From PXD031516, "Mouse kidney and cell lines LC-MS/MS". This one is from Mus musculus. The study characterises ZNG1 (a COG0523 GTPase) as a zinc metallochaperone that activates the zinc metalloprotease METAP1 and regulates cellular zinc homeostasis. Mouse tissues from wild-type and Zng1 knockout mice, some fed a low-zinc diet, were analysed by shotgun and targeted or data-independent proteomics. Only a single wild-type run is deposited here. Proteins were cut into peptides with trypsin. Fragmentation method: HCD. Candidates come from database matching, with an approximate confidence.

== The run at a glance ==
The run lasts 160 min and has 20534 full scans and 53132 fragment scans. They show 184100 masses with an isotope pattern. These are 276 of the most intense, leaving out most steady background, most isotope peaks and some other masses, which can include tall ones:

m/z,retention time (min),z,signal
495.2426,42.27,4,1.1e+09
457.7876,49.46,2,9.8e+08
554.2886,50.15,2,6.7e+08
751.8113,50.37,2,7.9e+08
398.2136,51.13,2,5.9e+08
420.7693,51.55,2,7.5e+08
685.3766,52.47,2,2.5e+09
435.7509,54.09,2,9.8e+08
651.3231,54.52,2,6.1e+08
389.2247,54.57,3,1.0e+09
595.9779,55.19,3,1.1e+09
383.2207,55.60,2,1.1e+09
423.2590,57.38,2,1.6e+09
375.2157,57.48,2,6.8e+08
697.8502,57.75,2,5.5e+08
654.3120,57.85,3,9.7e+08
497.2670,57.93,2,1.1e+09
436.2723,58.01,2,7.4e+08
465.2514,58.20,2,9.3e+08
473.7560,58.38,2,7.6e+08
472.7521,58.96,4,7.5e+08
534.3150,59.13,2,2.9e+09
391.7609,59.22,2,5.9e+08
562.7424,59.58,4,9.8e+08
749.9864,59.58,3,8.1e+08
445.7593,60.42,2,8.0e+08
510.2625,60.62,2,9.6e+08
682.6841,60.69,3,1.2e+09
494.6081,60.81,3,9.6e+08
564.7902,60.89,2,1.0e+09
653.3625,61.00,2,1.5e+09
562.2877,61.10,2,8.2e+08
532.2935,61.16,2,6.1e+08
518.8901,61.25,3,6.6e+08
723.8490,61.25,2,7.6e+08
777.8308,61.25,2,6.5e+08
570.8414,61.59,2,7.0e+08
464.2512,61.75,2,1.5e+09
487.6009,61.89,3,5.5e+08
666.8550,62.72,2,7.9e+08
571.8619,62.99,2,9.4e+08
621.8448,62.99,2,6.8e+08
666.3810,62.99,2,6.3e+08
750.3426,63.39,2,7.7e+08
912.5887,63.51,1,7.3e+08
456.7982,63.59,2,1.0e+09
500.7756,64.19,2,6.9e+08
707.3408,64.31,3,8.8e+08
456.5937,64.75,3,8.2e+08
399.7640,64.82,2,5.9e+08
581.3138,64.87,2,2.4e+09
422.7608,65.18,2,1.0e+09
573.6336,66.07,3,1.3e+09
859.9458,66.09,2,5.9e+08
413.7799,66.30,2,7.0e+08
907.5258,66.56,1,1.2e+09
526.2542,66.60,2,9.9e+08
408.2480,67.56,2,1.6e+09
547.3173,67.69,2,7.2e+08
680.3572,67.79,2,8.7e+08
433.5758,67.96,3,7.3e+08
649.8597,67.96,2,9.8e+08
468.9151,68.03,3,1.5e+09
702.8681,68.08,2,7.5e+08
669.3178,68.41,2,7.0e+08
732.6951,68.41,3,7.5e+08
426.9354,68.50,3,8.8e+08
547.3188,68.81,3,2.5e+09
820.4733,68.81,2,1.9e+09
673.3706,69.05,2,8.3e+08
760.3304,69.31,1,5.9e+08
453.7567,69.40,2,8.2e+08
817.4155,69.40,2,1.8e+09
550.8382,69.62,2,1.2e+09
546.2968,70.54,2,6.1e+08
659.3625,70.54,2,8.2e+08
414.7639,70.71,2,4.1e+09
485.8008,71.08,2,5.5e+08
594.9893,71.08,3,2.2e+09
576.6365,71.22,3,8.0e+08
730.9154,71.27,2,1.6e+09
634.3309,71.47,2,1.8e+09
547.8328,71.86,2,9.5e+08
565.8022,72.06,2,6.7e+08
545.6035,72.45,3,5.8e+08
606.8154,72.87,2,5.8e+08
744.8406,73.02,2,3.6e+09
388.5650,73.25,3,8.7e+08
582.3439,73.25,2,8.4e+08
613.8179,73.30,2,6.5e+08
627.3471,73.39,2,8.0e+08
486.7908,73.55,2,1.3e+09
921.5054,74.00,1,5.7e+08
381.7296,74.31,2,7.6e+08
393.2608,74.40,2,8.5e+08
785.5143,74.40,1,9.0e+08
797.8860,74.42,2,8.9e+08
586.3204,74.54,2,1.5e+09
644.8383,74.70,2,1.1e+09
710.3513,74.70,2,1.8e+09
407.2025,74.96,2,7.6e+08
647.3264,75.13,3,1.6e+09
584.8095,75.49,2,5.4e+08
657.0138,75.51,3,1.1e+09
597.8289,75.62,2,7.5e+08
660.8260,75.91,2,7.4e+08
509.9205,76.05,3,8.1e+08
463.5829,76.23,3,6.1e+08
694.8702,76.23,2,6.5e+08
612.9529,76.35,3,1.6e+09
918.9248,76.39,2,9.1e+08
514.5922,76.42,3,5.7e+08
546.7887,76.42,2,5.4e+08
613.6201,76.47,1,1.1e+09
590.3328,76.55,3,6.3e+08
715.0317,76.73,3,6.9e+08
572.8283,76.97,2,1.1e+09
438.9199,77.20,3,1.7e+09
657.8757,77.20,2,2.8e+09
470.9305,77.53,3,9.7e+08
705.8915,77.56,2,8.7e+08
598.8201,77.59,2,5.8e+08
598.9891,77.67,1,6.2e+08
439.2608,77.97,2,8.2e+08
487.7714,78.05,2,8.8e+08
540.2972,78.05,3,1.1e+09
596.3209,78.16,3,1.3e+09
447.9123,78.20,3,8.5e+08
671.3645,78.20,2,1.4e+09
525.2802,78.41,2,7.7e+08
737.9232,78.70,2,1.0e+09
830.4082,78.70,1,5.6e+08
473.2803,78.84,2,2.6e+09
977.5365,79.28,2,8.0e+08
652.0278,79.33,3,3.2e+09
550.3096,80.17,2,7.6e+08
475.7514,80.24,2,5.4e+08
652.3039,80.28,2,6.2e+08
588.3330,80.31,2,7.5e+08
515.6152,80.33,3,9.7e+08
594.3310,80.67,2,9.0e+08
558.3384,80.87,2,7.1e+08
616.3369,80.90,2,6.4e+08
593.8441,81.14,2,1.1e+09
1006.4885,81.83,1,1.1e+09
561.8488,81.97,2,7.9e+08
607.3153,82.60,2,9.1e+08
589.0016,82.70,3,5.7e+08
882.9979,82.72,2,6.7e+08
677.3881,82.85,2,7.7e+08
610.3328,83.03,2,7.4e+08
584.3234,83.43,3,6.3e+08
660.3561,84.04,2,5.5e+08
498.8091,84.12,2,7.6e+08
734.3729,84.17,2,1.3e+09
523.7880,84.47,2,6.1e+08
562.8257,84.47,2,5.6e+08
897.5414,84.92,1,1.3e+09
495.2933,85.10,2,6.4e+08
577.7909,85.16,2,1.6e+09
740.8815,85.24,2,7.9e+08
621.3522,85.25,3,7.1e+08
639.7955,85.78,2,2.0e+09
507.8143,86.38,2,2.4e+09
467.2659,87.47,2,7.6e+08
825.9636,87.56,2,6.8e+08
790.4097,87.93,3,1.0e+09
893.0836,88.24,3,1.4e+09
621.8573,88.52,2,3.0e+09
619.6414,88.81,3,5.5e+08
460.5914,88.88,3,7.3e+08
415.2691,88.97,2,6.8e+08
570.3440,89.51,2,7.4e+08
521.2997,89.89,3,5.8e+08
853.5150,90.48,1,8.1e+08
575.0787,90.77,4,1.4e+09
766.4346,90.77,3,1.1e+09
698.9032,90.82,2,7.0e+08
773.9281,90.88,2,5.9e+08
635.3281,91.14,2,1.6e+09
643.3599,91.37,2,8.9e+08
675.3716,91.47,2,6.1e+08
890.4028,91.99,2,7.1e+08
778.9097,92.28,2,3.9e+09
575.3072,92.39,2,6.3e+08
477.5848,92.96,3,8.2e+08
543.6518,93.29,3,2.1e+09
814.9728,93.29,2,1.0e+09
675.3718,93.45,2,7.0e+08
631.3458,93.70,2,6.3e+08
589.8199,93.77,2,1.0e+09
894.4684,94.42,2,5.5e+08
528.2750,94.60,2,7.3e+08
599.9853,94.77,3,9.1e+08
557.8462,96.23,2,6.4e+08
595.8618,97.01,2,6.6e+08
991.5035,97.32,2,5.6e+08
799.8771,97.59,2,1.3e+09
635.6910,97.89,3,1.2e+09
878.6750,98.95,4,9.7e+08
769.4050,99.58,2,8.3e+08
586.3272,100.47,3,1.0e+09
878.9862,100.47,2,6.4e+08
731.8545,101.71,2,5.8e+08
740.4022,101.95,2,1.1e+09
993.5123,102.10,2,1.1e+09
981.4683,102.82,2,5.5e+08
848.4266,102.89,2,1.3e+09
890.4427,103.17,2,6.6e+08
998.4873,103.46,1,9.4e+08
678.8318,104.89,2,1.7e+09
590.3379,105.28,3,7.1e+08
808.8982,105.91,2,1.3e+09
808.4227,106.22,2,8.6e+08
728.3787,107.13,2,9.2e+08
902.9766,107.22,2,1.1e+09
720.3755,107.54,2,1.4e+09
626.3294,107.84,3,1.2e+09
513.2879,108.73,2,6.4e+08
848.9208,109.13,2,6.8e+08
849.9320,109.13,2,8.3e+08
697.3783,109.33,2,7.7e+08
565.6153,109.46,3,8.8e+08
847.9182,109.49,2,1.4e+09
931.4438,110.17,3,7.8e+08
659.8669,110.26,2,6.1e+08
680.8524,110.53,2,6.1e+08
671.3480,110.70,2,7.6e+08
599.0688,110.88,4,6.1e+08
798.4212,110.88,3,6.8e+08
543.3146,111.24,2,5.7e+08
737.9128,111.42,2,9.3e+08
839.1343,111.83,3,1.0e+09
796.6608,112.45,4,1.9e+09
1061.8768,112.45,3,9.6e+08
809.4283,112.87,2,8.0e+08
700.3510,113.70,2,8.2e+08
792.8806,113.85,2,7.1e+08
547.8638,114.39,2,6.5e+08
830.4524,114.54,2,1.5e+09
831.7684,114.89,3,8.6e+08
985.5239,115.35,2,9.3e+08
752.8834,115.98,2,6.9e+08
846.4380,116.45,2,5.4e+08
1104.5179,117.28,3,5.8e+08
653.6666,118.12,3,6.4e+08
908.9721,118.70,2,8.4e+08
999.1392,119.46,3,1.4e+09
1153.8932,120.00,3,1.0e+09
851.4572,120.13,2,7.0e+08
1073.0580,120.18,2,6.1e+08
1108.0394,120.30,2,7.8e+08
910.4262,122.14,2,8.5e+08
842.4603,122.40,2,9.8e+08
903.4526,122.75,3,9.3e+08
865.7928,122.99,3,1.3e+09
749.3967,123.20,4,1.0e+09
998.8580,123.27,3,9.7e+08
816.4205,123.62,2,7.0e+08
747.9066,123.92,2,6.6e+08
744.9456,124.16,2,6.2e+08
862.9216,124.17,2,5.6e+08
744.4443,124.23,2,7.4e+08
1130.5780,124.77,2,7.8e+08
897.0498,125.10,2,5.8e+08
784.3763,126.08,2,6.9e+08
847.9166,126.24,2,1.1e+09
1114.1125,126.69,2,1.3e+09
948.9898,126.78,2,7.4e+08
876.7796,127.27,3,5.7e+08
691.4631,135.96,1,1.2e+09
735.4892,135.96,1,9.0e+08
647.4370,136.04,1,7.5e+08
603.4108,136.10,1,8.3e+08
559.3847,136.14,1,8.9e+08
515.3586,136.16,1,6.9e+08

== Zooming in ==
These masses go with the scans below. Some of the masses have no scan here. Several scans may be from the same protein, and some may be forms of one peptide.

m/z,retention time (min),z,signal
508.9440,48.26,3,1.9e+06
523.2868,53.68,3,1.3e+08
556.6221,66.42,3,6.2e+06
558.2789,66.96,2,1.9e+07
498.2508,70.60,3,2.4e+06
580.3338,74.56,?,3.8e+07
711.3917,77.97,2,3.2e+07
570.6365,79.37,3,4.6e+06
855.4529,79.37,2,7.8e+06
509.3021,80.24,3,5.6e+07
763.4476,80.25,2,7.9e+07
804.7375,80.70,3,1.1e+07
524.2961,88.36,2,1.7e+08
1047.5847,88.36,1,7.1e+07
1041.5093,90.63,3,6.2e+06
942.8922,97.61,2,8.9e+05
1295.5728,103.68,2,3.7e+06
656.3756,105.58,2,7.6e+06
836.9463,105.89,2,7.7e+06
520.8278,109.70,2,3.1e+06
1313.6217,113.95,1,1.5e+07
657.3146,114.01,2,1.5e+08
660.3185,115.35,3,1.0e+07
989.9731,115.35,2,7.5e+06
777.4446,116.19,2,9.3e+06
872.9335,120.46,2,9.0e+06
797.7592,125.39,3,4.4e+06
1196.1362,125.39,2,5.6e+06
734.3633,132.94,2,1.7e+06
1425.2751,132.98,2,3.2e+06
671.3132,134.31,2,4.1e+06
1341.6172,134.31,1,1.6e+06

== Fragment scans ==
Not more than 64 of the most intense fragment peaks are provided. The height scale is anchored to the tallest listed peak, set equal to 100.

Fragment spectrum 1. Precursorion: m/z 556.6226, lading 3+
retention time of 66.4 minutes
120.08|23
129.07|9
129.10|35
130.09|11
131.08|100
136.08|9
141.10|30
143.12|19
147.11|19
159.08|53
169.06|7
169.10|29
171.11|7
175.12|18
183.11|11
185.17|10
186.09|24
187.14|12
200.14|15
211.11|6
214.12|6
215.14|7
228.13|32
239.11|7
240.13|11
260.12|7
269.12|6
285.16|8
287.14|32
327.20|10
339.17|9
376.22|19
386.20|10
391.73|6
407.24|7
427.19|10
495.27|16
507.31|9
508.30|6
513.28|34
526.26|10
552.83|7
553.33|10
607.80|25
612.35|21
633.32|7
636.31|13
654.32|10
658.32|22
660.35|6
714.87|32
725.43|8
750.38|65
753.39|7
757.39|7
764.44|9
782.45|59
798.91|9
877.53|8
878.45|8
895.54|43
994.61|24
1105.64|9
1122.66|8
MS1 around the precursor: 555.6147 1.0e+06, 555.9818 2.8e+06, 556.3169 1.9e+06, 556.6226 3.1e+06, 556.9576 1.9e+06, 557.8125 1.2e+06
Peaks accounted for:
750.38,y12(2+)
714.87,y11(2+)
141.10,a2
169.10,b2
607.80,y9(2+)
658.32,y10(2+)
175.12,y1
240.13,b3
798.91,y13(2+)
Proposed sequence: APALTPIRDEEWNR
Match confidence: 90%
Source protein: Lipolysis-stimulated lipoprotein receptor (Lsr, Q99KG5)

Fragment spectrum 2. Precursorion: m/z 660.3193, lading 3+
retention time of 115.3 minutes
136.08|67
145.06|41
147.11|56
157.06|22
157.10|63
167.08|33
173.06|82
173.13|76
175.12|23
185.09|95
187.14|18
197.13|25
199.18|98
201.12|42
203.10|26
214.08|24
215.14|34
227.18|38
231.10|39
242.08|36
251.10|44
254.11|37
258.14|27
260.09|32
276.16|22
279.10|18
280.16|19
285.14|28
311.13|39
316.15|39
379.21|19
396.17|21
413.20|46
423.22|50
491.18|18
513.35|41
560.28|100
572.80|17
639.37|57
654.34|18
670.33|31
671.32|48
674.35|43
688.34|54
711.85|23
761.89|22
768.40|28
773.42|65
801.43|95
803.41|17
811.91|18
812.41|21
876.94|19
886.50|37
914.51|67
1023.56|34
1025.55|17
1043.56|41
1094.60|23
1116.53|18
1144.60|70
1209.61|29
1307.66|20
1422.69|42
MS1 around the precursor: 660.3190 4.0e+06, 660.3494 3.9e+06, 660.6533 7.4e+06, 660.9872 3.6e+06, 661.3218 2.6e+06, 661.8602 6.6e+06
Peaks accounted for:
560.28,y4
199.18,int(LL-CO)
185.09,int(SP)
801.43,y6
173.06,b2
173.13,int(SI-CO)
1144.60,y9
914.51,y7
136.08,Imm-Y
157.10,int(SP-CO)
147.11,y1
688.34,y5
423.22,y3
671.32,y5-NH3
413.20,int(PSID)
251.10,int(DY-CO)
201.12,int(SI)
1422.69,y11
145.06,a2
1043.56,y8
231.10,int(TE)
316.15,int(SID)
227.18,int(LL)
242.08,b3-H2O
167.08,int(SP-H2O)
260.09,b3
670.33,y5-H2O
768.40,y12(2+)
285.14,int(HF)
258.14,y2-H2O
203.10,int(TE-CO)
711.85,y11(2+)
276.16,y2
812.41,y13(2+)+i
1307.66,y10
379.21,int(LQH)
654.34,y10(2+)
279.10,int(DY)
811.91,y13(2+)
1025.55,y8-H2O
572.80,y9(2+)
Proposed sequence: GDSPSIDYTELLQHFEK
Match confidence: 99%
Source protein: Protein VAC14 homolog (Vac14, Q80WQ2)

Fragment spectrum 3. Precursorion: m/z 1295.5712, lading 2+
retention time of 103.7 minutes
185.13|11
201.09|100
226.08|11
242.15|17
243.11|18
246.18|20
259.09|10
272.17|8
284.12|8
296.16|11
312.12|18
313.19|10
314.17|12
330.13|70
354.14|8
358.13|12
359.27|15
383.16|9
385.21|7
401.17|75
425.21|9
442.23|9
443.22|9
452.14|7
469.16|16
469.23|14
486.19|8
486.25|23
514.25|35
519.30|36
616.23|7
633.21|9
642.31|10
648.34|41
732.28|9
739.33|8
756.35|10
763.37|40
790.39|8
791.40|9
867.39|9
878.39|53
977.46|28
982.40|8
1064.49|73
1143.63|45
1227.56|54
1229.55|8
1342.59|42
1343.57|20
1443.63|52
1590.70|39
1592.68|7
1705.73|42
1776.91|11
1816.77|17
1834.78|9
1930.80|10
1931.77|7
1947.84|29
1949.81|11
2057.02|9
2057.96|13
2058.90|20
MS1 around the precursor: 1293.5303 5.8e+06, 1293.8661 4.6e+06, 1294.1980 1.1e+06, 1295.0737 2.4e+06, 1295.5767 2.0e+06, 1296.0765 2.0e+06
Peaks accounted for:
201.09,b2
401.17,b4
1064.49,y9
330.13,b3
1227.56,y10
878.39,y7
1443.63,y12
1342.59,y11
1705.73,y14
648.34,y5
763.37,y6
1590.70,y13
519.30,y4
514.25,b5
1947.84,y16
977.46,y8
246.18,y2
312.12,b3-H2O
243.11,int(QN)
1816.77,y15-NH3
242.15,int(LQ)
359.27,y3
314.17,int(EAL)
296.16,int(EAL-H2O)
185.13,int(AL)
756.35,b7
642.31,b6
1930.80,y16-NH3
259.09,int(EE)
313.19,int(ALQ)
383.16,b4-H2O
867.39,b8-NH3
443.22,int(EEAL)
442.23,int(EALQ)
739.33,b7-NH3
1229.55,b11-H2O
Proposed sequence: AEEALQNQDFTDYSVDDEC[Carbamidomethyl]LVK as its M+1 isotope
Match confidence: 99%
Source protein: Tetratricopeptide repeat protein 39B (Ttc39b, Q8BYY4)

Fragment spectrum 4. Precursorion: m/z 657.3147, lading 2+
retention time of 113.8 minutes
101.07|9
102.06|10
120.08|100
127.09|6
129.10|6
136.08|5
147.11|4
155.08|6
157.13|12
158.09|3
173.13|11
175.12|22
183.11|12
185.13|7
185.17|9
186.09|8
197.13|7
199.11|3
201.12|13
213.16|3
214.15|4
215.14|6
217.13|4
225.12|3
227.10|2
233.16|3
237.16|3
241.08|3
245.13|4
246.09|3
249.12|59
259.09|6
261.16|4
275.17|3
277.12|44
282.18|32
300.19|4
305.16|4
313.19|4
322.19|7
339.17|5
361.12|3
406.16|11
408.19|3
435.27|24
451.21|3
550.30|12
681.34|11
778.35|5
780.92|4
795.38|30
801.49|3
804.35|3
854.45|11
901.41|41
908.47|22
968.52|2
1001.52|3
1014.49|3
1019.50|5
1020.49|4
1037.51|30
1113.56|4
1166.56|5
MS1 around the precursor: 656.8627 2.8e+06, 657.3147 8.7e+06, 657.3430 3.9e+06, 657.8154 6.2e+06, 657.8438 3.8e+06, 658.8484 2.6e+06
Peaks accounted for:
120.08,Imm-F
249.12,a2
277.12,b2
795.38,y6
1037.51,y8
435.27,y3
908.47,y7
175.12,y1
550.30,y4
406.16,b3
681.34,y5
102.06,Imm-E
322.19,y2
259.09,int(EE)
1166.56,y9
778.35,y6-NH3
1019.50,y8-H2O
305.16,y2-NH3
261.16,int(LF)
233.16,int(LF-CO)
158.09,y1-NH3
241.08,int(EE-H2O)
361.12,int(NMD)
246.09,int(NM)
Proposed sequence: FEELNMDLFR
Match confidence: 99%
Source protein: Endoplasmic reticulum chaperone BiP (Hspa5, P20029)

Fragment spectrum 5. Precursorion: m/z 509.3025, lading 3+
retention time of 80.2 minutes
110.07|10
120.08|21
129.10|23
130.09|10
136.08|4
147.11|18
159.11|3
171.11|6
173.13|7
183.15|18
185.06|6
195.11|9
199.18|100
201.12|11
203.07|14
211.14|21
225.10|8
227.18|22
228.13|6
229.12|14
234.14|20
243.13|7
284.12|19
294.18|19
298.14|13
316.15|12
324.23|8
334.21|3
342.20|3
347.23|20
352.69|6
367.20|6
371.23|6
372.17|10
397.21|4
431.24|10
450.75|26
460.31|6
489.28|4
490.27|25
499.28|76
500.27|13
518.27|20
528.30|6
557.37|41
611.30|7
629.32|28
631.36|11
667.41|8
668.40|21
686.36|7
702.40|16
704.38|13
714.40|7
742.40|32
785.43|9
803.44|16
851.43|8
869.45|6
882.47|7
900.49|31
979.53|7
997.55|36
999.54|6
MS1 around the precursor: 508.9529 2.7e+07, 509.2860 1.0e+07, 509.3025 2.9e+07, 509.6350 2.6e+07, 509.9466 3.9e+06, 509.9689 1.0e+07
Peaks accounted for:
557.37,y5
742.40,b6
629.32,b5
129.10,y1-H2O
668.40,y6-NH3
347.23,y3
234.14,y2
147.11,y1
500.27,b4
130.09,y1-NH3
667.41,y6-H2O
324.23,int(PII)
714.40,a6
611.30,b5-H2O
460.31,y4
371.23,b3
334.21,y6-H2O(2+)
Proposed sequence: KELEEIVQPIISK
Match confidence: 99%
Source protein: Endoplasmic reticulum chaperone BiP (Hspa5, P20029)
Likely also present: LLDSVPPTAISHFK [z=3] - b2 227.18, y2 294.18, b3 342.20, y3 431.24, y4 518.27, b5 528.30, y5 631.36, y6 702.40, y7 803.44, y8 900.49, y9 997.55

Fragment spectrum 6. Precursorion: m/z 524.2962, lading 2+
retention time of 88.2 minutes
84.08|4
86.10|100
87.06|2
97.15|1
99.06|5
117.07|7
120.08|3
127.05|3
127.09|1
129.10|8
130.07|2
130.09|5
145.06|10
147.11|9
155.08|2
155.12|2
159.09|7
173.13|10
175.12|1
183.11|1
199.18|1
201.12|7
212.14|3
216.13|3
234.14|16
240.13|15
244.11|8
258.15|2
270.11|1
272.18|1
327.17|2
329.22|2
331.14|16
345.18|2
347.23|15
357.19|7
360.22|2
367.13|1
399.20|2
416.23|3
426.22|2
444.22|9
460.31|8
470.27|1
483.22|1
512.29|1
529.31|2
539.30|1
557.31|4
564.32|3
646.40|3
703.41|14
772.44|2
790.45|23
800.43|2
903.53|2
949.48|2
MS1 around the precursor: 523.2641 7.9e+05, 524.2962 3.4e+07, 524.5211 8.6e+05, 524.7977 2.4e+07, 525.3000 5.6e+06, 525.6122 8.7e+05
Peaks accounted for:
86.10,Imm-L/I
790.45,y7
331.14,int(SGW)
234.14,y2
347.23,y3
240.13,b3-H2O
703.41,y6
173.13,int(SL-CO)
145.06,b2
444.22,int(LSGW)
147.11,y1
244.11,int(GW)
129.10,y1-H2O
460.31,y4
201.12,int(SL)
117.07,a2
159.09,Imm-W
357.19,int(GWI)
130.09,y1-NH3
84.08,Imm-K-NH3
646.40,y5
127.05,b2-H2O
216.13,y2-H2O
772.44,y7-H2O
258.15,b3
327.17,b4-H2O
345.18,b4
903.53,y8
329.22,y3-H2O
183.11,int(SL-H2O)
470.27,int(GWIL)
Proposed sequence: GSLSGWILSK
Match confidence: 99%
Source protein: Calnexin (Canx, P35564)

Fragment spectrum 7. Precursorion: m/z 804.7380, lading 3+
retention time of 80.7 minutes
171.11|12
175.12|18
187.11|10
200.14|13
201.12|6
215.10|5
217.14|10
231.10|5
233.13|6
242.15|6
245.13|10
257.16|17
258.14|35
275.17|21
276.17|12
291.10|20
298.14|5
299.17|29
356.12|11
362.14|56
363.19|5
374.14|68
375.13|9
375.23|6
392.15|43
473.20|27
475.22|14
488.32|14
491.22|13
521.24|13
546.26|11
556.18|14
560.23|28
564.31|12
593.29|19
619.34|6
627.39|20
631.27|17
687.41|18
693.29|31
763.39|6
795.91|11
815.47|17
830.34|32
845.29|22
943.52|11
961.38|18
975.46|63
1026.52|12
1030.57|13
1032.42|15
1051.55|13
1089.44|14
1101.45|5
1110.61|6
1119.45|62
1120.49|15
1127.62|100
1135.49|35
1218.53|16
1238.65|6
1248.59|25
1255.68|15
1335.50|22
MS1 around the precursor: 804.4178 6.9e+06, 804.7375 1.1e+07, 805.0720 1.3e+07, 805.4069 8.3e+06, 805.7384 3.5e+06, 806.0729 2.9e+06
Peaks accounted for:
258.14,y2-H2O
1248.59,y10
593.29,b5-NH3
200.14,a2
1051.55,b9
363.19,y3
Proposed sequence: NLERPLQAELC[Carbamidomethyl]FNHVVESEK
Match confidence: 60%
Source protein: Tetratricopeptide repeat protein 39B (Ttc39b, Q8BYY4), if the peptide is right

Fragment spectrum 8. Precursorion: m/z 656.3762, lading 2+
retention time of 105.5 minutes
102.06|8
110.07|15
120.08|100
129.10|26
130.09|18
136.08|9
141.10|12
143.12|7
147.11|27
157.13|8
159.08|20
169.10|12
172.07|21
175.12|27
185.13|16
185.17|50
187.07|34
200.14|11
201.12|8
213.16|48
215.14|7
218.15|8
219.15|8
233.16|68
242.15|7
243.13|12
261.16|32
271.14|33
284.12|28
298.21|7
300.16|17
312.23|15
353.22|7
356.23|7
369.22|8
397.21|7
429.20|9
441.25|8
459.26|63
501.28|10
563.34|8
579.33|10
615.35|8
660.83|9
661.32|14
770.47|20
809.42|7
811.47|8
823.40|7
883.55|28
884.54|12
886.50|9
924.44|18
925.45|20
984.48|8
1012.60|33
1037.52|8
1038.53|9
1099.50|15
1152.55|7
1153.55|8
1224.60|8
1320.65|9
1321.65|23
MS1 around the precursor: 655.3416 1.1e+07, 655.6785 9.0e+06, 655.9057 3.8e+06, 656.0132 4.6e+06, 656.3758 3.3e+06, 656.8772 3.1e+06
Peaks accounted for:
187.07,b2
1012.60,y8
883.55,y7
147.11,y1
129.10,y1-H2O
770.47,y6
159.08,a2
130.09,y1-NH3
300.16,b3
200.14,y2-H2O
501.28,y4
429.20,b4
201.12,y2-NH3
563.34,y9(2+)
218.15,y2
811.47,b7
102.06,Imm-E
Proposed sequence: DALELLRPWAK
Match confidence: 99%
Source protein: Tetratricopeptide repeat protein 39B (Ttc39b, Q8BYY4)

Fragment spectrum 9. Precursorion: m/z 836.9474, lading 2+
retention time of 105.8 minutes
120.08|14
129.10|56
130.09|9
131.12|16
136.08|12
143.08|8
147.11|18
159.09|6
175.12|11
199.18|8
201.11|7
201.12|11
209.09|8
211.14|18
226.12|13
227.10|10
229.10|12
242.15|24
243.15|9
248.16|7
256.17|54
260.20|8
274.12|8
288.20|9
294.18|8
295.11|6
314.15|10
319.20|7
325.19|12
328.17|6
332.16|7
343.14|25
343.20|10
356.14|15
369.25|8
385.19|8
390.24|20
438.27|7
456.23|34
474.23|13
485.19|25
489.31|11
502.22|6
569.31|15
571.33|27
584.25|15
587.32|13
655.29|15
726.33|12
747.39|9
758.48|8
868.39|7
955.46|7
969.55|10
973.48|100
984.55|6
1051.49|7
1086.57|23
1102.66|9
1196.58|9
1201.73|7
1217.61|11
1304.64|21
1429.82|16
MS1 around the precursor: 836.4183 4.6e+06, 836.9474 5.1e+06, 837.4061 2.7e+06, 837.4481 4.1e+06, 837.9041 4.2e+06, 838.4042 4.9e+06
Peaks accounted for:
973.48,y9
129.10,y1-H2O
256.17,b3
485.19,int(PEEE)
242.15,int(VAA)
1086.57,y10
1304.64,y12
390.24,y4
147.11,y1
569.31,b6-H2O
356.14,int(PEE)
584.25,int(PEEEV)
655.29,int(PEEEVA)
587.32,b6
489.31,y5
1217.61,y11
343.20,int(VAAT)
314.15,int(LSM-H2O)
747.39,y7
130.09,y1-NH3
143.08,b2
369.25,b4
332.16,int(LSM)
438.27,b5-H2O
319.20,y3
248.16,y2
Proposed sequence: AAILSMLPEEEVAATK
Match confidence: 99%
Source protein: Tetratricopeptide repeat protein 39B (Ttc39b, Q8BYY4)

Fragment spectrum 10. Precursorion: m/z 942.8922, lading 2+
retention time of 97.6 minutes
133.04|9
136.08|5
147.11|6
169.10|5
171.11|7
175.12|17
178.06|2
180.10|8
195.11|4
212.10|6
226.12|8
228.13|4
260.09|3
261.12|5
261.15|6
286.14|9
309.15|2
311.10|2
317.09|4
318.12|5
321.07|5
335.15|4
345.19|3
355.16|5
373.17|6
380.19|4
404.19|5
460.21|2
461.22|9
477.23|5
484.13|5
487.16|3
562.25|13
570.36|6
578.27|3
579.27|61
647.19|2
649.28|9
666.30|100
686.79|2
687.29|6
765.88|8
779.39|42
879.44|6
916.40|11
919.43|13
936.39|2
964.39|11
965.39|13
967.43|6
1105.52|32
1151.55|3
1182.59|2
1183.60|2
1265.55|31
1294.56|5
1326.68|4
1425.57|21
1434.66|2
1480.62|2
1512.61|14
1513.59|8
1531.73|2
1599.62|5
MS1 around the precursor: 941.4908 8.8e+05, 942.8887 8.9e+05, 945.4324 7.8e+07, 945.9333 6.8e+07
Peaks accounted for:
666.30,y5
579.27,y4
779.39,y6
1105.52,y8
1265.55,y9
1425.57,y10
175.12,y1
1512.61,y11
133.04,Imm-C(cam)
649.28,y5-NH3
286.14,b3
171.11,b2
373.17,b4
136.08,Imm-Y
318.12,y2-NH3
355.16,b4-H2O
321.07,int(C[Carbamidomethyl]C[Carbamidomethyl])
335.15,y2
487.16,int(C[Carbamidomethyl]YY)
260.09,int(GDS)
Proposed sequence: LGDSSC[Carbamidomethyl]C[Carbamidomethyl]YYISPFC[Carbamidomethyl]R
Match confidence: 99%
Source protein: Rab-3A-interacting protein (Rab3ip, Q68EF0)

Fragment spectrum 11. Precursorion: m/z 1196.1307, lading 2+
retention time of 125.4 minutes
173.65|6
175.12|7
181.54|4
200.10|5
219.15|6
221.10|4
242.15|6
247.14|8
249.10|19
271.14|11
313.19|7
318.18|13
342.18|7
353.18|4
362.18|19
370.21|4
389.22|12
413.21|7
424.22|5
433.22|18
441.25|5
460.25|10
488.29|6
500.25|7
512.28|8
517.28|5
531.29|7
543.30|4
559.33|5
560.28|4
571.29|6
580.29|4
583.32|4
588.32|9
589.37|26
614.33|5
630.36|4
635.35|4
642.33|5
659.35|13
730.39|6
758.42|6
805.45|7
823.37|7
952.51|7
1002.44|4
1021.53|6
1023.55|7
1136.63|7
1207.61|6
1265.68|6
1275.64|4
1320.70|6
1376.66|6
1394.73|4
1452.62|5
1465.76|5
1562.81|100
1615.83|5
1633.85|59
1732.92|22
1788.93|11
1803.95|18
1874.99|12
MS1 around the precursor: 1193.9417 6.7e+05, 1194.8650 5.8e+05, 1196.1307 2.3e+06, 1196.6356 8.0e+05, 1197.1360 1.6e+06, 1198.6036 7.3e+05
Peaks accounted for:
1562.81,y14
1633.85,y15
589.37,y5
1732.92,y16
1803.95,y17
659.35,b7
318.18,b3
389.22,b4
1874.99,y18
271.14,int(AAQ)
588.32,b6
247.14,b2
805.45,y7
313.19,int(AAVA)
1023.55,y9
1136.63,y10
342.18,int(AAQA)
500.25,b5-NH3
952.51,y8
571.29,b6-NH3
1265.68,y11
242.15,int(VAA)
758.42,b8
517.28,b5
1465.76,y13
1615.83,y15-H2O
642.33,b7-NH3
370.21,int(VAAQ)
1394.73,y12
Proposed sequence: FVAAQAAVAPAEELAFTDSLITR
Match confidence: 99%
Source protein: Geranylgeranyl transferase type-2 subunit alpha (Rabggta, Q9JHK4)

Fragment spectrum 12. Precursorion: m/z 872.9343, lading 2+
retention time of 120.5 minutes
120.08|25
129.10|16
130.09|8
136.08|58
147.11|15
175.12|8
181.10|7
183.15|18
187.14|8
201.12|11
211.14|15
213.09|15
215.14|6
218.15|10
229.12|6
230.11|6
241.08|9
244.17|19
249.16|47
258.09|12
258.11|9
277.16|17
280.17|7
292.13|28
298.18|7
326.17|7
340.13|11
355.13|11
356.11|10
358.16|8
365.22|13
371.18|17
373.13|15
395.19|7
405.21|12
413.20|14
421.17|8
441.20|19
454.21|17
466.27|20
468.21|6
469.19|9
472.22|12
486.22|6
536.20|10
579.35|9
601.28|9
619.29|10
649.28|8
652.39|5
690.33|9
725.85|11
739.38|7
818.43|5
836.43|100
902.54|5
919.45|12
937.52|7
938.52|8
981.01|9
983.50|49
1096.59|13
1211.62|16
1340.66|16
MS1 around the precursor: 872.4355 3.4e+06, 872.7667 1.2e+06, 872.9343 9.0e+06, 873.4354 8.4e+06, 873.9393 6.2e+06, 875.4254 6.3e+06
Peaks accounted for:
836.43,y7
136.08,Imm-Y
983.50,y8
249.16,a2
292.13,int(YQ)
120.08,Imm-F
466.27,y4
371.18,int(PC[Carbamidomethyl]L)
277.16,b2
129.10,y1-H2O
1340.66,y11
1211.62,y10
373.13,int(QED)
147.11,y1
365.22,y3
1096.59,y9
405.21,b3
472.22,int(PC[Carbamidomethyl]LT)
725.85,y12-H2O(2+)
355.13,int(QED-H2O)
201.12,y2-NH3
218.15,y2
619.29,int(PC[Carbamidomethyl]LTF)
536.20,int(YQED)
258.11,int(QE)
579.35,y5
690.33,int(PC[Carbamidomethyl]LTFA)
187.14,int(LT-CO)
649.28,b5
130.09,y1-NH3
358.16,int(EDI)
421.17,int(YQE)
739.38,y6
215.14,int(LT)
229.12,int(DI)
486.22,int(QEDI)
230.11,int(QE-CO)
818.43,y7-H2O
Proposed sequence: IYQEDIFPC[Carbamidomethyl]LTFAK
Match confidence: 99%
Source protein: Rab-3A-interacting protein (Rab3ip, Q68EF0)

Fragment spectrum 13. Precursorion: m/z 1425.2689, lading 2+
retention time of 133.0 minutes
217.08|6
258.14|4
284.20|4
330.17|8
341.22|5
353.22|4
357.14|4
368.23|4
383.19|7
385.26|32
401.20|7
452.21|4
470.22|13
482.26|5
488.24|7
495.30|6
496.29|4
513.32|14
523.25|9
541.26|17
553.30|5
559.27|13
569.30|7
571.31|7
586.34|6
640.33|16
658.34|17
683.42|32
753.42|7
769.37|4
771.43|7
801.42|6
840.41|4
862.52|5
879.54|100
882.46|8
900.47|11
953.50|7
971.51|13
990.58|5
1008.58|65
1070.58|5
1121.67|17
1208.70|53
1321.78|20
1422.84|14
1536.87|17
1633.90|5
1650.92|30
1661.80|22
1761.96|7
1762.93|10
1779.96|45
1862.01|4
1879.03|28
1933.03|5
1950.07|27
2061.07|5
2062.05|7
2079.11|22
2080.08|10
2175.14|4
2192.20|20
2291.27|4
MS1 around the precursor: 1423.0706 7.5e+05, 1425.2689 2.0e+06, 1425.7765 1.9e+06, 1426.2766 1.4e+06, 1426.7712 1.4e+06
Peaks accounted for:
879.54,y8
1008.58,y9
1208.70,y11
1779.96,y16
683.42,y6
385.26,y3
1650.92,y15
1879.03,y17
1950.07,y18
2079.11,y19
1321.78,y12
2192.20,y20
541.26,b6-H2O
1121.67,y10
1536.87,y14
658.34,b7
640.33,b7-H2O
1422.84,y13
513.32,y4
971.51,b10
559.27,b6
470.22,b5-H2O
900.47,b9
1762.93,y16-NH3
882.46,b9-H2O
330.17,b3
753.42,b8-H2O
953.50,b10-H2O
488.24,b5
1761.96,y16-H2O
771.43,b8
401.20,b4
383.19,b4-H2O
495.30,y4-H2O
217.08,b2
990.58,y9-H2O
1070.58,b11
1633.90,y15-NH3
1933.03,y18-NH3
862.52,y8-NH3
2291.27,y21
1862.01,y17-NH3
284.20,int(AVL)
496.29,y4-NH3
368.23,y3-NH3
258.14,int(SAV)
Proposed sequence: SELASAVLEAVENNTLSIEPVGLQPIR
Match confidence: 99%
Source protein: Rab-3A-interacting protein (Rab3ip, Q68EF0)

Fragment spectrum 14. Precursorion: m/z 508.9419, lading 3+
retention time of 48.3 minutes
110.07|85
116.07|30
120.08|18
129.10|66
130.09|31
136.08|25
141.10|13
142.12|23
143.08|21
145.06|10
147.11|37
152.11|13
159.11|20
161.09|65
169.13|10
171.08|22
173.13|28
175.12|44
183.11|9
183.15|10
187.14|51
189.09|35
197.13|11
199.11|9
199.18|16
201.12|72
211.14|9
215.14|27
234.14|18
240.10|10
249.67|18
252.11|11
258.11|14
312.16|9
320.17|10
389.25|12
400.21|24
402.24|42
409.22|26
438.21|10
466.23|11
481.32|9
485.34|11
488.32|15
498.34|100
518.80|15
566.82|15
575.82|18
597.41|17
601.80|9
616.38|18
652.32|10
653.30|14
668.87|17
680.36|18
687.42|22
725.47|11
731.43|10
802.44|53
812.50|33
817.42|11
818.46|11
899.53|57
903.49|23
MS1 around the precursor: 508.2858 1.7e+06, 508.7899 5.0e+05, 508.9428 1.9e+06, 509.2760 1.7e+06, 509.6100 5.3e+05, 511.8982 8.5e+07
Peaks accounted for:
498.34,y4
110.07,Imm-H
161.09,a2
899.53,y8
175.12,y1
189.09,b2
812.50,y7
171.08,b2-H2O
575.82,y11(2+)
249.67,y4(2+)
597.41,y5
668.87,y13(2+)
518.80,y9(2+)
566.82,y11-H2O(2+)
258.11,b3-H2O
252.11,int(GGH)
725.47,y6
481.32,y4-NH3
Proposed sequence: TSSVGGHSSQVPLLR
Match confidence: 99%
Source protein: Lipolysis-stimulated lipoprotein receptor (Lsr, Q99KG5)

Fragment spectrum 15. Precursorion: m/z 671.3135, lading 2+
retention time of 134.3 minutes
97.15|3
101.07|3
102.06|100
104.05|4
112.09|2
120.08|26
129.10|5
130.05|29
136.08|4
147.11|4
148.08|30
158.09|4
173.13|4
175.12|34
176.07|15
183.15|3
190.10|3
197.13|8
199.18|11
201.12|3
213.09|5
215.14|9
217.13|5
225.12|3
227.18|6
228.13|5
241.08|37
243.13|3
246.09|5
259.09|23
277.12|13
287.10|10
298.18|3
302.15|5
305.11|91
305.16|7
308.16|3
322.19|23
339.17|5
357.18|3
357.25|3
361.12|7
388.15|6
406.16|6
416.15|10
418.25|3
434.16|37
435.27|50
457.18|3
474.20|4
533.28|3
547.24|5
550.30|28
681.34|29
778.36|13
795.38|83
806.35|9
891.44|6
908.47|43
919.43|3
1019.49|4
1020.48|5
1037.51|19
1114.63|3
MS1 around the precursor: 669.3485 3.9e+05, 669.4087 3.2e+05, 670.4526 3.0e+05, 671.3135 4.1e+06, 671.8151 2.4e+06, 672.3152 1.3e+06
Relative to scan 4, this peptide measures about 28.00 Da heavier. The peaks in common include scan 4's y1, y2, y3, y4, y5, y6, y7 and y8. Moved by the same mass: scan 4's b2 to 305.11, b3 to 434.16.
Peaks accounted for:
102.06,Imm-E
305.11,b2
795.38,y6
435.27,y3
908.47,y7
241.08,int(EE-H2O)
434.16,b3
175.12,y1
148.08,a1
681.34,y5
550.30,y4
120.08,Imm-F
259.09,int(EE)
322.19,y2
1037.51,y8
176.07,b1
778.36,y6-NH3
277.12,a2
416.15,b3-H2O
287.10,b2-H2O
215.14,int(EL-CO)
361.12,int(NMD)
305.16,y2-NH3
891.44,y7-NH3
406.16,a3
1020.48,y8-NH3
246.09,int(NM)
228.13,int(LN)
339.17,int(ELN-H2O)
547.24,b4
158.09,y1-NH3
1019.49,y8-H2O
474.20,int(LNMD)
104.05,Imm-M
533.28,y4-NH3
225.12,int(EL-H2O)
418.25,y3-NH3
243.13,int(EL)
357.18,int(ELN)
112.09,Imm-R-NH3
Proposed sequence: [Formyl]-FEELNMDLFR
Match confidence: 90%
Source protein: Endoplasmic reticulum chaperone BiP (Hspa5, P20029)

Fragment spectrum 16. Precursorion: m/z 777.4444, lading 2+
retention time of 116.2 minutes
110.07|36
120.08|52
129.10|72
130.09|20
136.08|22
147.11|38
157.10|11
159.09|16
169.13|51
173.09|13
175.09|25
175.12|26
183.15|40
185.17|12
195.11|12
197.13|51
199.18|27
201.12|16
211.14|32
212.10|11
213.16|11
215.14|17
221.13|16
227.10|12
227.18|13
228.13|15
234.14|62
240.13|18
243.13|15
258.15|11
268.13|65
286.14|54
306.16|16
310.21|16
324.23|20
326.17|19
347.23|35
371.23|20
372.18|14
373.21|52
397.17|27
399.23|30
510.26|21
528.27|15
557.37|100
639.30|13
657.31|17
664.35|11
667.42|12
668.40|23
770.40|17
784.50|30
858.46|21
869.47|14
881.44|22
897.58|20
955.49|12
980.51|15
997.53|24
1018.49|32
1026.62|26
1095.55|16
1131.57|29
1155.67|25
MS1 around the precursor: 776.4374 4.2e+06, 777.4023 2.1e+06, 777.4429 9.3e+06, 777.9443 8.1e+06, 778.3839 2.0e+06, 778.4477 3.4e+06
Against scan 5, this peptide measures about 27.99 Da heavier. Recurring here: scan 5's y1, y2, y3 and y5. Moved by the same mass: that scan's b3 to 399.23, b4 to 528.27, b5 to 657.31, b6 to 770.40.
Peaks accounted for:
557.37,y5
129.10,a1
268.13,b2-H2O
234.14,y2
286.14,b2
183.15,int(PI-CO)
147.11,y1
347.23,y3
211.14,int(PI)
784.50,y7
399.23,b3
199.18,int(II-CO)
1026.62,y9
1155.67,y10
997.53,b8
668.40,y6-NH3
510.26,b4-H2O
371.23,a3
130.09,y1-NH3
324.23,int(PII)
897.58,y8
657.31,b5
215.14,int(EL-CO)
770.40,b6
201.12,int(IS)
243.13,int(EL)
228.13,int(VQ)
528.27,b4
372.18,int(ELE)
869.47,b7
639.30,b5-H2O
227.18,int(II)
185.17,int(IV-CO)
667.42,y6-H2O
258.15,a2
157.10,b1
213.16,int(IV)
Proposed sequence: [Formyl]-KELEEIVQPIISK
Match confidence: 85%
Source protein: Endoplasmic reticulum chaperone BiP (Hspa5, P20029)

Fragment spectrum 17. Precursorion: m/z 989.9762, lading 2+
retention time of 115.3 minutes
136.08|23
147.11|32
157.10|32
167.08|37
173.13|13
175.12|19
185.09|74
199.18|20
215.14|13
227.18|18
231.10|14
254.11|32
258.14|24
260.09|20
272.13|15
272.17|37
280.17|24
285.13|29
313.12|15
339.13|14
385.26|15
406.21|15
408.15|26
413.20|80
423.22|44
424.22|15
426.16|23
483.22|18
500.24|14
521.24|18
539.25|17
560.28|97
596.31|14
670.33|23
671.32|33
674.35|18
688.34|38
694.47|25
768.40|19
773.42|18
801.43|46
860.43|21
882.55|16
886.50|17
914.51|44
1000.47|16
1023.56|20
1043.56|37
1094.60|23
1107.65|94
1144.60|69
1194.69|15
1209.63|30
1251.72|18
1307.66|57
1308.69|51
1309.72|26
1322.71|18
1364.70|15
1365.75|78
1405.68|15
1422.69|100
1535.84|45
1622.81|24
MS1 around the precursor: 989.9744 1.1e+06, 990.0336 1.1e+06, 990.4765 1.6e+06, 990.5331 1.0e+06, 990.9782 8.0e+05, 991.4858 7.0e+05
Same neutral mass as scan 2, at another charge and at about the same time. The peaks in common include scan 2's y4, y5, y6, y7, y8, y9, y10 and y11.
Peaks accounted for:
1422.69,y11
560.28,y4
413.20,int(PSID)
185.09,int(SP)
1144.60,y9
1307.66,y10
801.43,y6
914.51,y7
423.22,y3
688.34,y5
167.08,int(SP-H2O)
1043.56,y8
671.32,y5-NH3
147.11,y1
157.10,int(SP-CO)
254.11,int(SPS-H2O)
285.13,int(HF)
1622.81,y13
258.14,y2-H2O
136.08,Imm-Y
670.33,y5-H2O
860.43,y14(2+)
260.09,b3
539.25,b6-H2O
1405.68,y11-NH3
272.13,int(SPS)
231.10,int(TE)
339.13,b4-H2O
Proposed sequence: GDSPSIDYTELLQHFEK
Match confidence: 99%
Source protein: Protein VAC14 homolog (Vac14, Q80WQ2)
Likely also present: ILTEAEIDAHLVALAERD [z=2] - b2 227.18, y6 674.35, y7 773.42, y8 886.50, y9 1023.56, y10 1094.60, y11 1209.63, y12 1322.71

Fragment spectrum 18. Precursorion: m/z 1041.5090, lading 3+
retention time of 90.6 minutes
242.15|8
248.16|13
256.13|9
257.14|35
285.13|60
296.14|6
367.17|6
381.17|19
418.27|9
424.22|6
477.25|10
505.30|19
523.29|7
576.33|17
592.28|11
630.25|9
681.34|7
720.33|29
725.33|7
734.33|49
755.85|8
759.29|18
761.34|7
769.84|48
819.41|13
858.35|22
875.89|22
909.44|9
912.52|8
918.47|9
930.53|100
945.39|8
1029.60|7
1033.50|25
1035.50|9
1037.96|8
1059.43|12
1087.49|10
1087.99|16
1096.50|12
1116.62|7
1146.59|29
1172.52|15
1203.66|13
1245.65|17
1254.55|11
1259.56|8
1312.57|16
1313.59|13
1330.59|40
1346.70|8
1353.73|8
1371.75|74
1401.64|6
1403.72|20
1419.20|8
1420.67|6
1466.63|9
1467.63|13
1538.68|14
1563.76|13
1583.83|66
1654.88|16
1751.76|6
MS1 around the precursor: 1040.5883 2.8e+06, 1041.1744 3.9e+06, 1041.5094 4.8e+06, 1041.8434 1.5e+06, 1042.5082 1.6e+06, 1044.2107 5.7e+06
Peaks accounted for:
930.53,y10
1371.75,y15
1583.83,y17
285.13,b2
734.33,b13(2+)
769.84,b14(2+)
1330.59,b12
257.14,a2
858.35,b7
875.89,b16(2+)
505.30,y5
381.17,b3-H2O
759.29,b6
576.33,y6
1312.57,b12-H2O
1654.88,y18
1087.99,b21-NH3(2+)
1172.52,b10
1538.68,b14
1467.63,b13
248.16,y2
819.41,y18-NH3(2+)
1203.66,y13
1096.50,b21(2+)
1059.43,b9
1087.49,b21-H2O(2+)
418.27,y4
630.25,b5
1035.50,precursor-NH3(3+)
256.13,int(PAS)
242.15,int(AVA)
1037.96,b20-H2O(2+)
1353.73,y15-H2O
1419.20,y29(2+)
1259.56,b11
945.39,b8
912.52,y10-H2O
1116.62,y12
1029.60,y11
725.33,b13-H2O(2+)
761.34,b14-NH3(2+)
367.17,int(SAHA)
296.14,int(SAH)
Proposed sequence: HFNC[Carbamidomethyl]AEVSNISAHAPDPASSVPSAVASGLTK as its M+1 isotope
Match confidence: 99%
Source protein: Rab-3A-interacting protein (Rab3ip, Q68EF0)

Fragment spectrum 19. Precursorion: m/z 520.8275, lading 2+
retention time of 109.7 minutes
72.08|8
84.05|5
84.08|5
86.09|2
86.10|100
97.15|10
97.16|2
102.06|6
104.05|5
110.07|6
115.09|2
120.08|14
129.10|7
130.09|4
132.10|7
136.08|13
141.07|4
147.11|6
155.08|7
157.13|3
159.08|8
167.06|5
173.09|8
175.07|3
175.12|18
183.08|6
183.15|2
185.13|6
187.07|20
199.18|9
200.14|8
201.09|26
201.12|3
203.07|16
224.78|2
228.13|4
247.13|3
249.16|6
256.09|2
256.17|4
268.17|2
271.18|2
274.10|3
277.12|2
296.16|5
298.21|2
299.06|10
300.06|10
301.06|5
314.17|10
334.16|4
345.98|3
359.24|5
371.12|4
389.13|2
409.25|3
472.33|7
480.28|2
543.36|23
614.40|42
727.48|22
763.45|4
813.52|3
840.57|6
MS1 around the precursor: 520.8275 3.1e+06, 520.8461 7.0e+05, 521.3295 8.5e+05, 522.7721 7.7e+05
Peaks accounted for:
86.10,Imm-L/I
614.40,y6
201.09,b2
543.36,y5
727.48,y7
175.12,y1
314.17,b3
173.09,a2
472.33,y4
185.13,int(AL)
102.06,a1
183.08,b2-H2O
840.57,y8
296.16,b3-H2O
84.05,Imm-E-H2O
359.24,y3
256.17,int(LAA)
157.13,int(AL-CO)
409.25,b4-H2O
271.18,y2-NH3
298.21,int(ALL)
480.28,b5-H2O
Proposed sequence: EALLAALALR
Match confidence: 99%
Source protein: Rho guanine nucleotide exchange factor 40 (Arhgef40, Q3UPH7)

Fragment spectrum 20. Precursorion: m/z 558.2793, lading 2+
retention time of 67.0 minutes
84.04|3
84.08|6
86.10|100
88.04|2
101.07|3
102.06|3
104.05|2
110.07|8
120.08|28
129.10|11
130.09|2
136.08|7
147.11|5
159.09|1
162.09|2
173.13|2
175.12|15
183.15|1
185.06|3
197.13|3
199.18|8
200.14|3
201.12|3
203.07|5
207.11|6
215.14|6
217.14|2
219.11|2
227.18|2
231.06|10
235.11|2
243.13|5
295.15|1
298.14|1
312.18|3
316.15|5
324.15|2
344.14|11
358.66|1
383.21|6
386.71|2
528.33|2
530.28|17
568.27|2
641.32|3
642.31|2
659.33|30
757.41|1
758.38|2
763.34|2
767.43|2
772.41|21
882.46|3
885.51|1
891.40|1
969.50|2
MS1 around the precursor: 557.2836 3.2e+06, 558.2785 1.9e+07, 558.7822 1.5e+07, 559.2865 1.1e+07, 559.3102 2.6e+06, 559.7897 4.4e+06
Peaks accounted for:
86.10,Imm-L/I
659.33,y5
120.08,Imm-F
772.41,y6
530.28,y4
175.12,y1
344.14,b3
231.06,b2
110.07,Imm-H
199.18,int(II-CO)
215.14,int(IE-CO)
383.21,y3
316.15,a3
243.13,int(IE)
203.07,a2
102.06,Imm-E
84.04,Imm-E-H2O
312.18,y2
641.32,y5-H2O
219.11,int(FA)
227.18,int(II)
386.71,y6(2+)
88.04,a1
295.15,y2-NH3
Proposed sequence: DDIIEFAHR
Match confidence: 99%
Source protein: Protein disulfide-isomerase TMX3 (Tmx3, Q8BXZ1)

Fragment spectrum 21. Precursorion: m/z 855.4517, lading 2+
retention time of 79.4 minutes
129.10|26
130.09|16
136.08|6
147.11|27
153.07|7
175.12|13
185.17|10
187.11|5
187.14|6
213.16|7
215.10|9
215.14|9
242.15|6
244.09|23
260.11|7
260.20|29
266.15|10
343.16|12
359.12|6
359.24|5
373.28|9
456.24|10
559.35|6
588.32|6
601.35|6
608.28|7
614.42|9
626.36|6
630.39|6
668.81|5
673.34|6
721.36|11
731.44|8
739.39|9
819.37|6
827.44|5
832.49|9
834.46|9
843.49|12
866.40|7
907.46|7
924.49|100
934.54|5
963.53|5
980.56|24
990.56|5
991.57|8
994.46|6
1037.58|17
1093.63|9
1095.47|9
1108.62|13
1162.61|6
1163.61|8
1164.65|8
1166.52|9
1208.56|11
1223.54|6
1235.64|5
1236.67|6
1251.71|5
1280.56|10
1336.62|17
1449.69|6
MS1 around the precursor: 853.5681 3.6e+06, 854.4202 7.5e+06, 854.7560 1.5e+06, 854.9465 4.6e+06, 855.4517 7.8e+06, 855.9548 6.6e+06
Peaks accounted for:
924.49,y8
1037.58,y9
175.12,y1
1108.62,y10
215.14,b2
739.39,y13-H2O(2+)
1163.61,b11-H2O+i
907.46,y8-NH3
187.14,a2
601.35,y5
1162.61,b11-H2O
1236.67,y11
673.34,b6
827.44,y7
Proposed sequence: TLMQQALPPEAQQVR
Match confidence: 99%
Source protein: ADP-ribosylation factor-binding protein GGA1 (Gga1, Q8R0H9)
Likely also present: VDQDSALHNDLQILK [z=2] - y1 147.11, b2 215.10, y2 260.20, b3 343.16, y3 373.28, y5 614.42, y7 843.49, b8 866.40, b10 1095.47, b11 1208.56, y11 1251.71, b12 1336.62, b13 1449.69

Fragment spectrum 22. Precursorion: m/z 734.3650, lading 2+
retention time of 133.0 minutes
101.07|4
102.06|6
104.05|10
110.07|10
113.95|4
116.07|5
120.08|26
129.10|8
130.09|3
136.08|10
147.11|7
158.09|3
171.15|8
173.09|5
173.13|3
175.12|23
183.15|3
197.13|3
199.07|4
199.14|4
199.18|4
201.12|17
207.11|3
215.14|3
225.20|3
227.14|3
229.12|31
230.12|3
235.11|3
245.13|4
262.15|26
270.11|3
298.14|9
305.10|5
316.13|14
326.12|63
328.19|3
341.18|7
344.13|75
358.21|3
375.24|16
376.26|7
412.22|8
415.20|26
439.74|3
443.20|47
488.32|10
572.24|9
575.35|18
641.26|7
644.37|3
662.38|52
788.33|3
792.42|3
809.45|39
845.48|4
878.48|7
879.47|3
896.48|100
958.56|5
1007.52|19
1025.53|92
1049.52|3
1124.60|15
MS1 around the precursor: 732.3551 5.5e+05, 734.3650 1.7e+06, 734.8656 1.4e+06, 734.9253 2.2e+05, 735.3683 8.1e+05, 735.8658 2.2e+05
Peaks accounted for:
896.48,y8
1025.53,y9
344.13,b3
326.12,b3-H2O
662.38,y6
443.20,b4
809.45,y7
229.12,int(VE)
262.15,y2
120.08,Imm-F
415.20,a4
175.12,y1
1007.52,y9-H2O
575.35,y5
201.12,int(TV)
375.24,y3
1124.60,y10
316.13,a3
488.32,y4
572.24,b5
171.15,int(VV-CO)
641.26,b6-H2O
878.48,y8-H2O
102.06,Imm-E
199.14,int(VV)
245.13,y2-NH3
792.42,y7-NH3
358.21,y3-NH3
235.11,int(SF)
207.11,int(SF-CO)
879.47,y8-NH3
158.09,y1-NH3
439.74,y8-H2O(2+)
644.37,y6-H2O
173.13,int(TV-CO)
788.33,b7-H2O
328.19,int(VVE)
Proposed sequence: C[Pyro-carbamidomethyl]TVVESFSSLLSR
Match confidence: 70%
Source protein: Tetratricopeptide repeat protein 39B (Ttc39b, Q8BYY4), if the peptide is right

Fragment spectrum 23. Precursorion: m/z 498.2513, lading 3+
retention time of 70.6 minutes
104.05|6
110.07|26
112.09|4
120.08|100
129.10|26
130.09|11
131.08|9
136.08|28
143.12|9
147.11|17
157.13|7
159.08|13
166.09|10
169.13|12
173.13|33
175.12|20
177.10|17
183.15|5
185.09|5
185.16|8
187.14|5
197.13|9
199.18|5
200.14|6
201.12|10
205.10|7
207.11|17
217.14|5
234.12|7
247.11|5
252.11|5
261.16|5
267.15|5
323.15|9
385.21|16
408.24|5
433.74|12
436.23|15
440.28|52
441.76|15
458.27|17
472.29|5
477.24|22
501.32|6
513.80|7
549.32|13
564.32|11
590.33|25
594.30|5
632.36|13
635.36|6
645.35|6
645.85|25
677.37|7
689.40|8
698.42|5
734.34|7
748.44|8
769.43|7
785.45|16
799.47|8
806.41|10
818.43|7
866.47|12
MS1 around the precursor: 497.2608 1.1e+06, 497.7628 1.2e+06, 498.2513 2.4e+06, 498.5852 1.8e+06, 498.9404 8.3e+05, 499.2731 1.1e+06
Peaks accounted for:
120.08,Imm-F
110.07,Imm-H
175.12,y1
385.21,y6(2+)
632.36,y5
159.08,b2
433.74,y7(2+)
866.47,y7
131.08,a2
501.32,y4
104.05,Imm-M
594.30,y10(2+)
112.09,Imm-R-NH3
Proposed sequence: TGFFSSPHMVQVR
Match confidence: 99%
Source protein: Folylpolyglutamate synthase, mitochondrial (Fpgs, P48760)

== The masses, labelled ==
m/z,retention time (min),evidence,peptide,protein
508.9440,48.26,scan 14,TSSVGGHSSQVPLLR,Lsr
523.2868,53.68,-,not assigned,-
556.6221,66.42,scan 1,APALTPIRDEEWNR,Lsr
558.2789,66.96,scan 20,DDIIEFAHR,Tmx3
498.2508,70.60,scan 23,TGFFSSPHMVQVR,Fpgs
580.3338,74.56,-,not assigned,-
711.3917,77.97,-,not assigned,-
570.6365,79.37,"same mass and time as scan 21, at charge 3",TLMQQALPPEAQQVR,Gga1
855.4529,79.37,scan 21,TLMQQALPPEAQQVR,Gga1
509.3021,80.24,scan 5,KELEEIVQPIISK,Hspa5
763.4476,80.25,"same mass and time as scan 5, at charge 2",KELEEIVQPIISK,Hspa5
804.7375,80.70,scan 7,NLERPLQAELC[Carbamidomethyl]FNHVVESEK (uncertain),"Ttc39b, if the peptide is right"
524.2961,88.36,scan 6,GSLSGWILSK,Canx
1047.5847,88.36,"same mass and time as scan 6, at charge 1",GSLSGWILSK,Canx
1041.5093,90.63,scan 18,HFNC[Carbamidomethyl]AEVSNISAHAPDPASSVPSAVASGLTK as its M+1 isotope,Rab3ip
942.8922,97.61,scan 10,LGDSSC[Carbamidomethyl]C[Carbamidomethyl]YYISPFC[Carbamidomethyl]R,Rab3ip
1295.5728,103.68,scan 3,AEEALQNQDFTDYSVDDEC[Carbamidomethyl]LVK as its M+1 isotope,Ttc39b
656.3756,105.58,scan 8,DALELLRPWAK,Ttc39b
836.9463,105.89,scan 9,AAILSMLPEEEVAATK,Ttc39b
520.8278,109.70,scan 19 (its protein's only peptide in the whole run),EALLAALALR,Arhgef40 (rests on one peptide)
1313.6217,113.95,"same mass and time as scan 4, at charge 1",FEELNMDLFR,Hspa5
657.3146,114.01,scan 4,FEELNMDLFR,Hspa5
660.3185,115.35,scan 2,GDSPSIDYTELLQHFEK,Vac14
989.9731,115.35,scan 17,GDSPSIDYTELLQHFEK,Vac14
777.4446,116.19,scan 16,[Formyl]-KELEEIVQPIISK,Hspa5
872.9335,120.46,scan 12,IYQEDIFPC[Carbamidomethyl]LTFAK,Rab3ip
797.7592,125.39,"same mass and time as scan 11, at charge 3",FVAAQAAVAPAEELAFTDSLITR,Rabggta
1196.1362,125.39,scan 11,FVAAQAAVAPAEELAFTDSLITR,Rabggta
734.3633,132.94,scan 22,C[Pyro-carbamidomethyl]TVVESFSSLLSR (uncertain),"Ttc39b, if the peptide is right"
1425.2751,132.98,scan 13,SELASAVLEAVENNTLSIEPVGLQPIR,Rab3ip
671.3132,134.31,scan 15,[Formyl]-FEELNMDLFR,Hspa5
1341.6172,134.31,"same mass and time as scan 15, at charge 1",[Formyl]-FEELNMDLFR,Hspa5

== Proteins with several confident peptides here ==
- Scans 1 and 14: 2 peptides of Lipolysis-stimulated lipoprotein receptor (Lsr, Q99KG5). These scans cover residues 306-320 and 392-405 of its 594 residues.
- Scans 3, 8 and 9: 3 peptides of Tetratricopeptide repeat protein 39B (Ttc39b, Q8BYY4). These scans cover residues 88-98, 408-423 and 502-523 of its 617 residues. Scans 7 and 22 may belong here too.
- Scans 4, 5, 15 and 16: 2 peptides of Endoplasmic reticulum chaperone BiP (Hspa5, P20029). These scans cover residues 328-337 and 622-634 of its 655 residues.
- Scans 10, 12, 13 and 18: 4 peptides of Rab-3A-interacting protein (Rab3ip, Q68EF0). These scans cover residues 74-104, 292-332 and 362-376 of its 428 residues.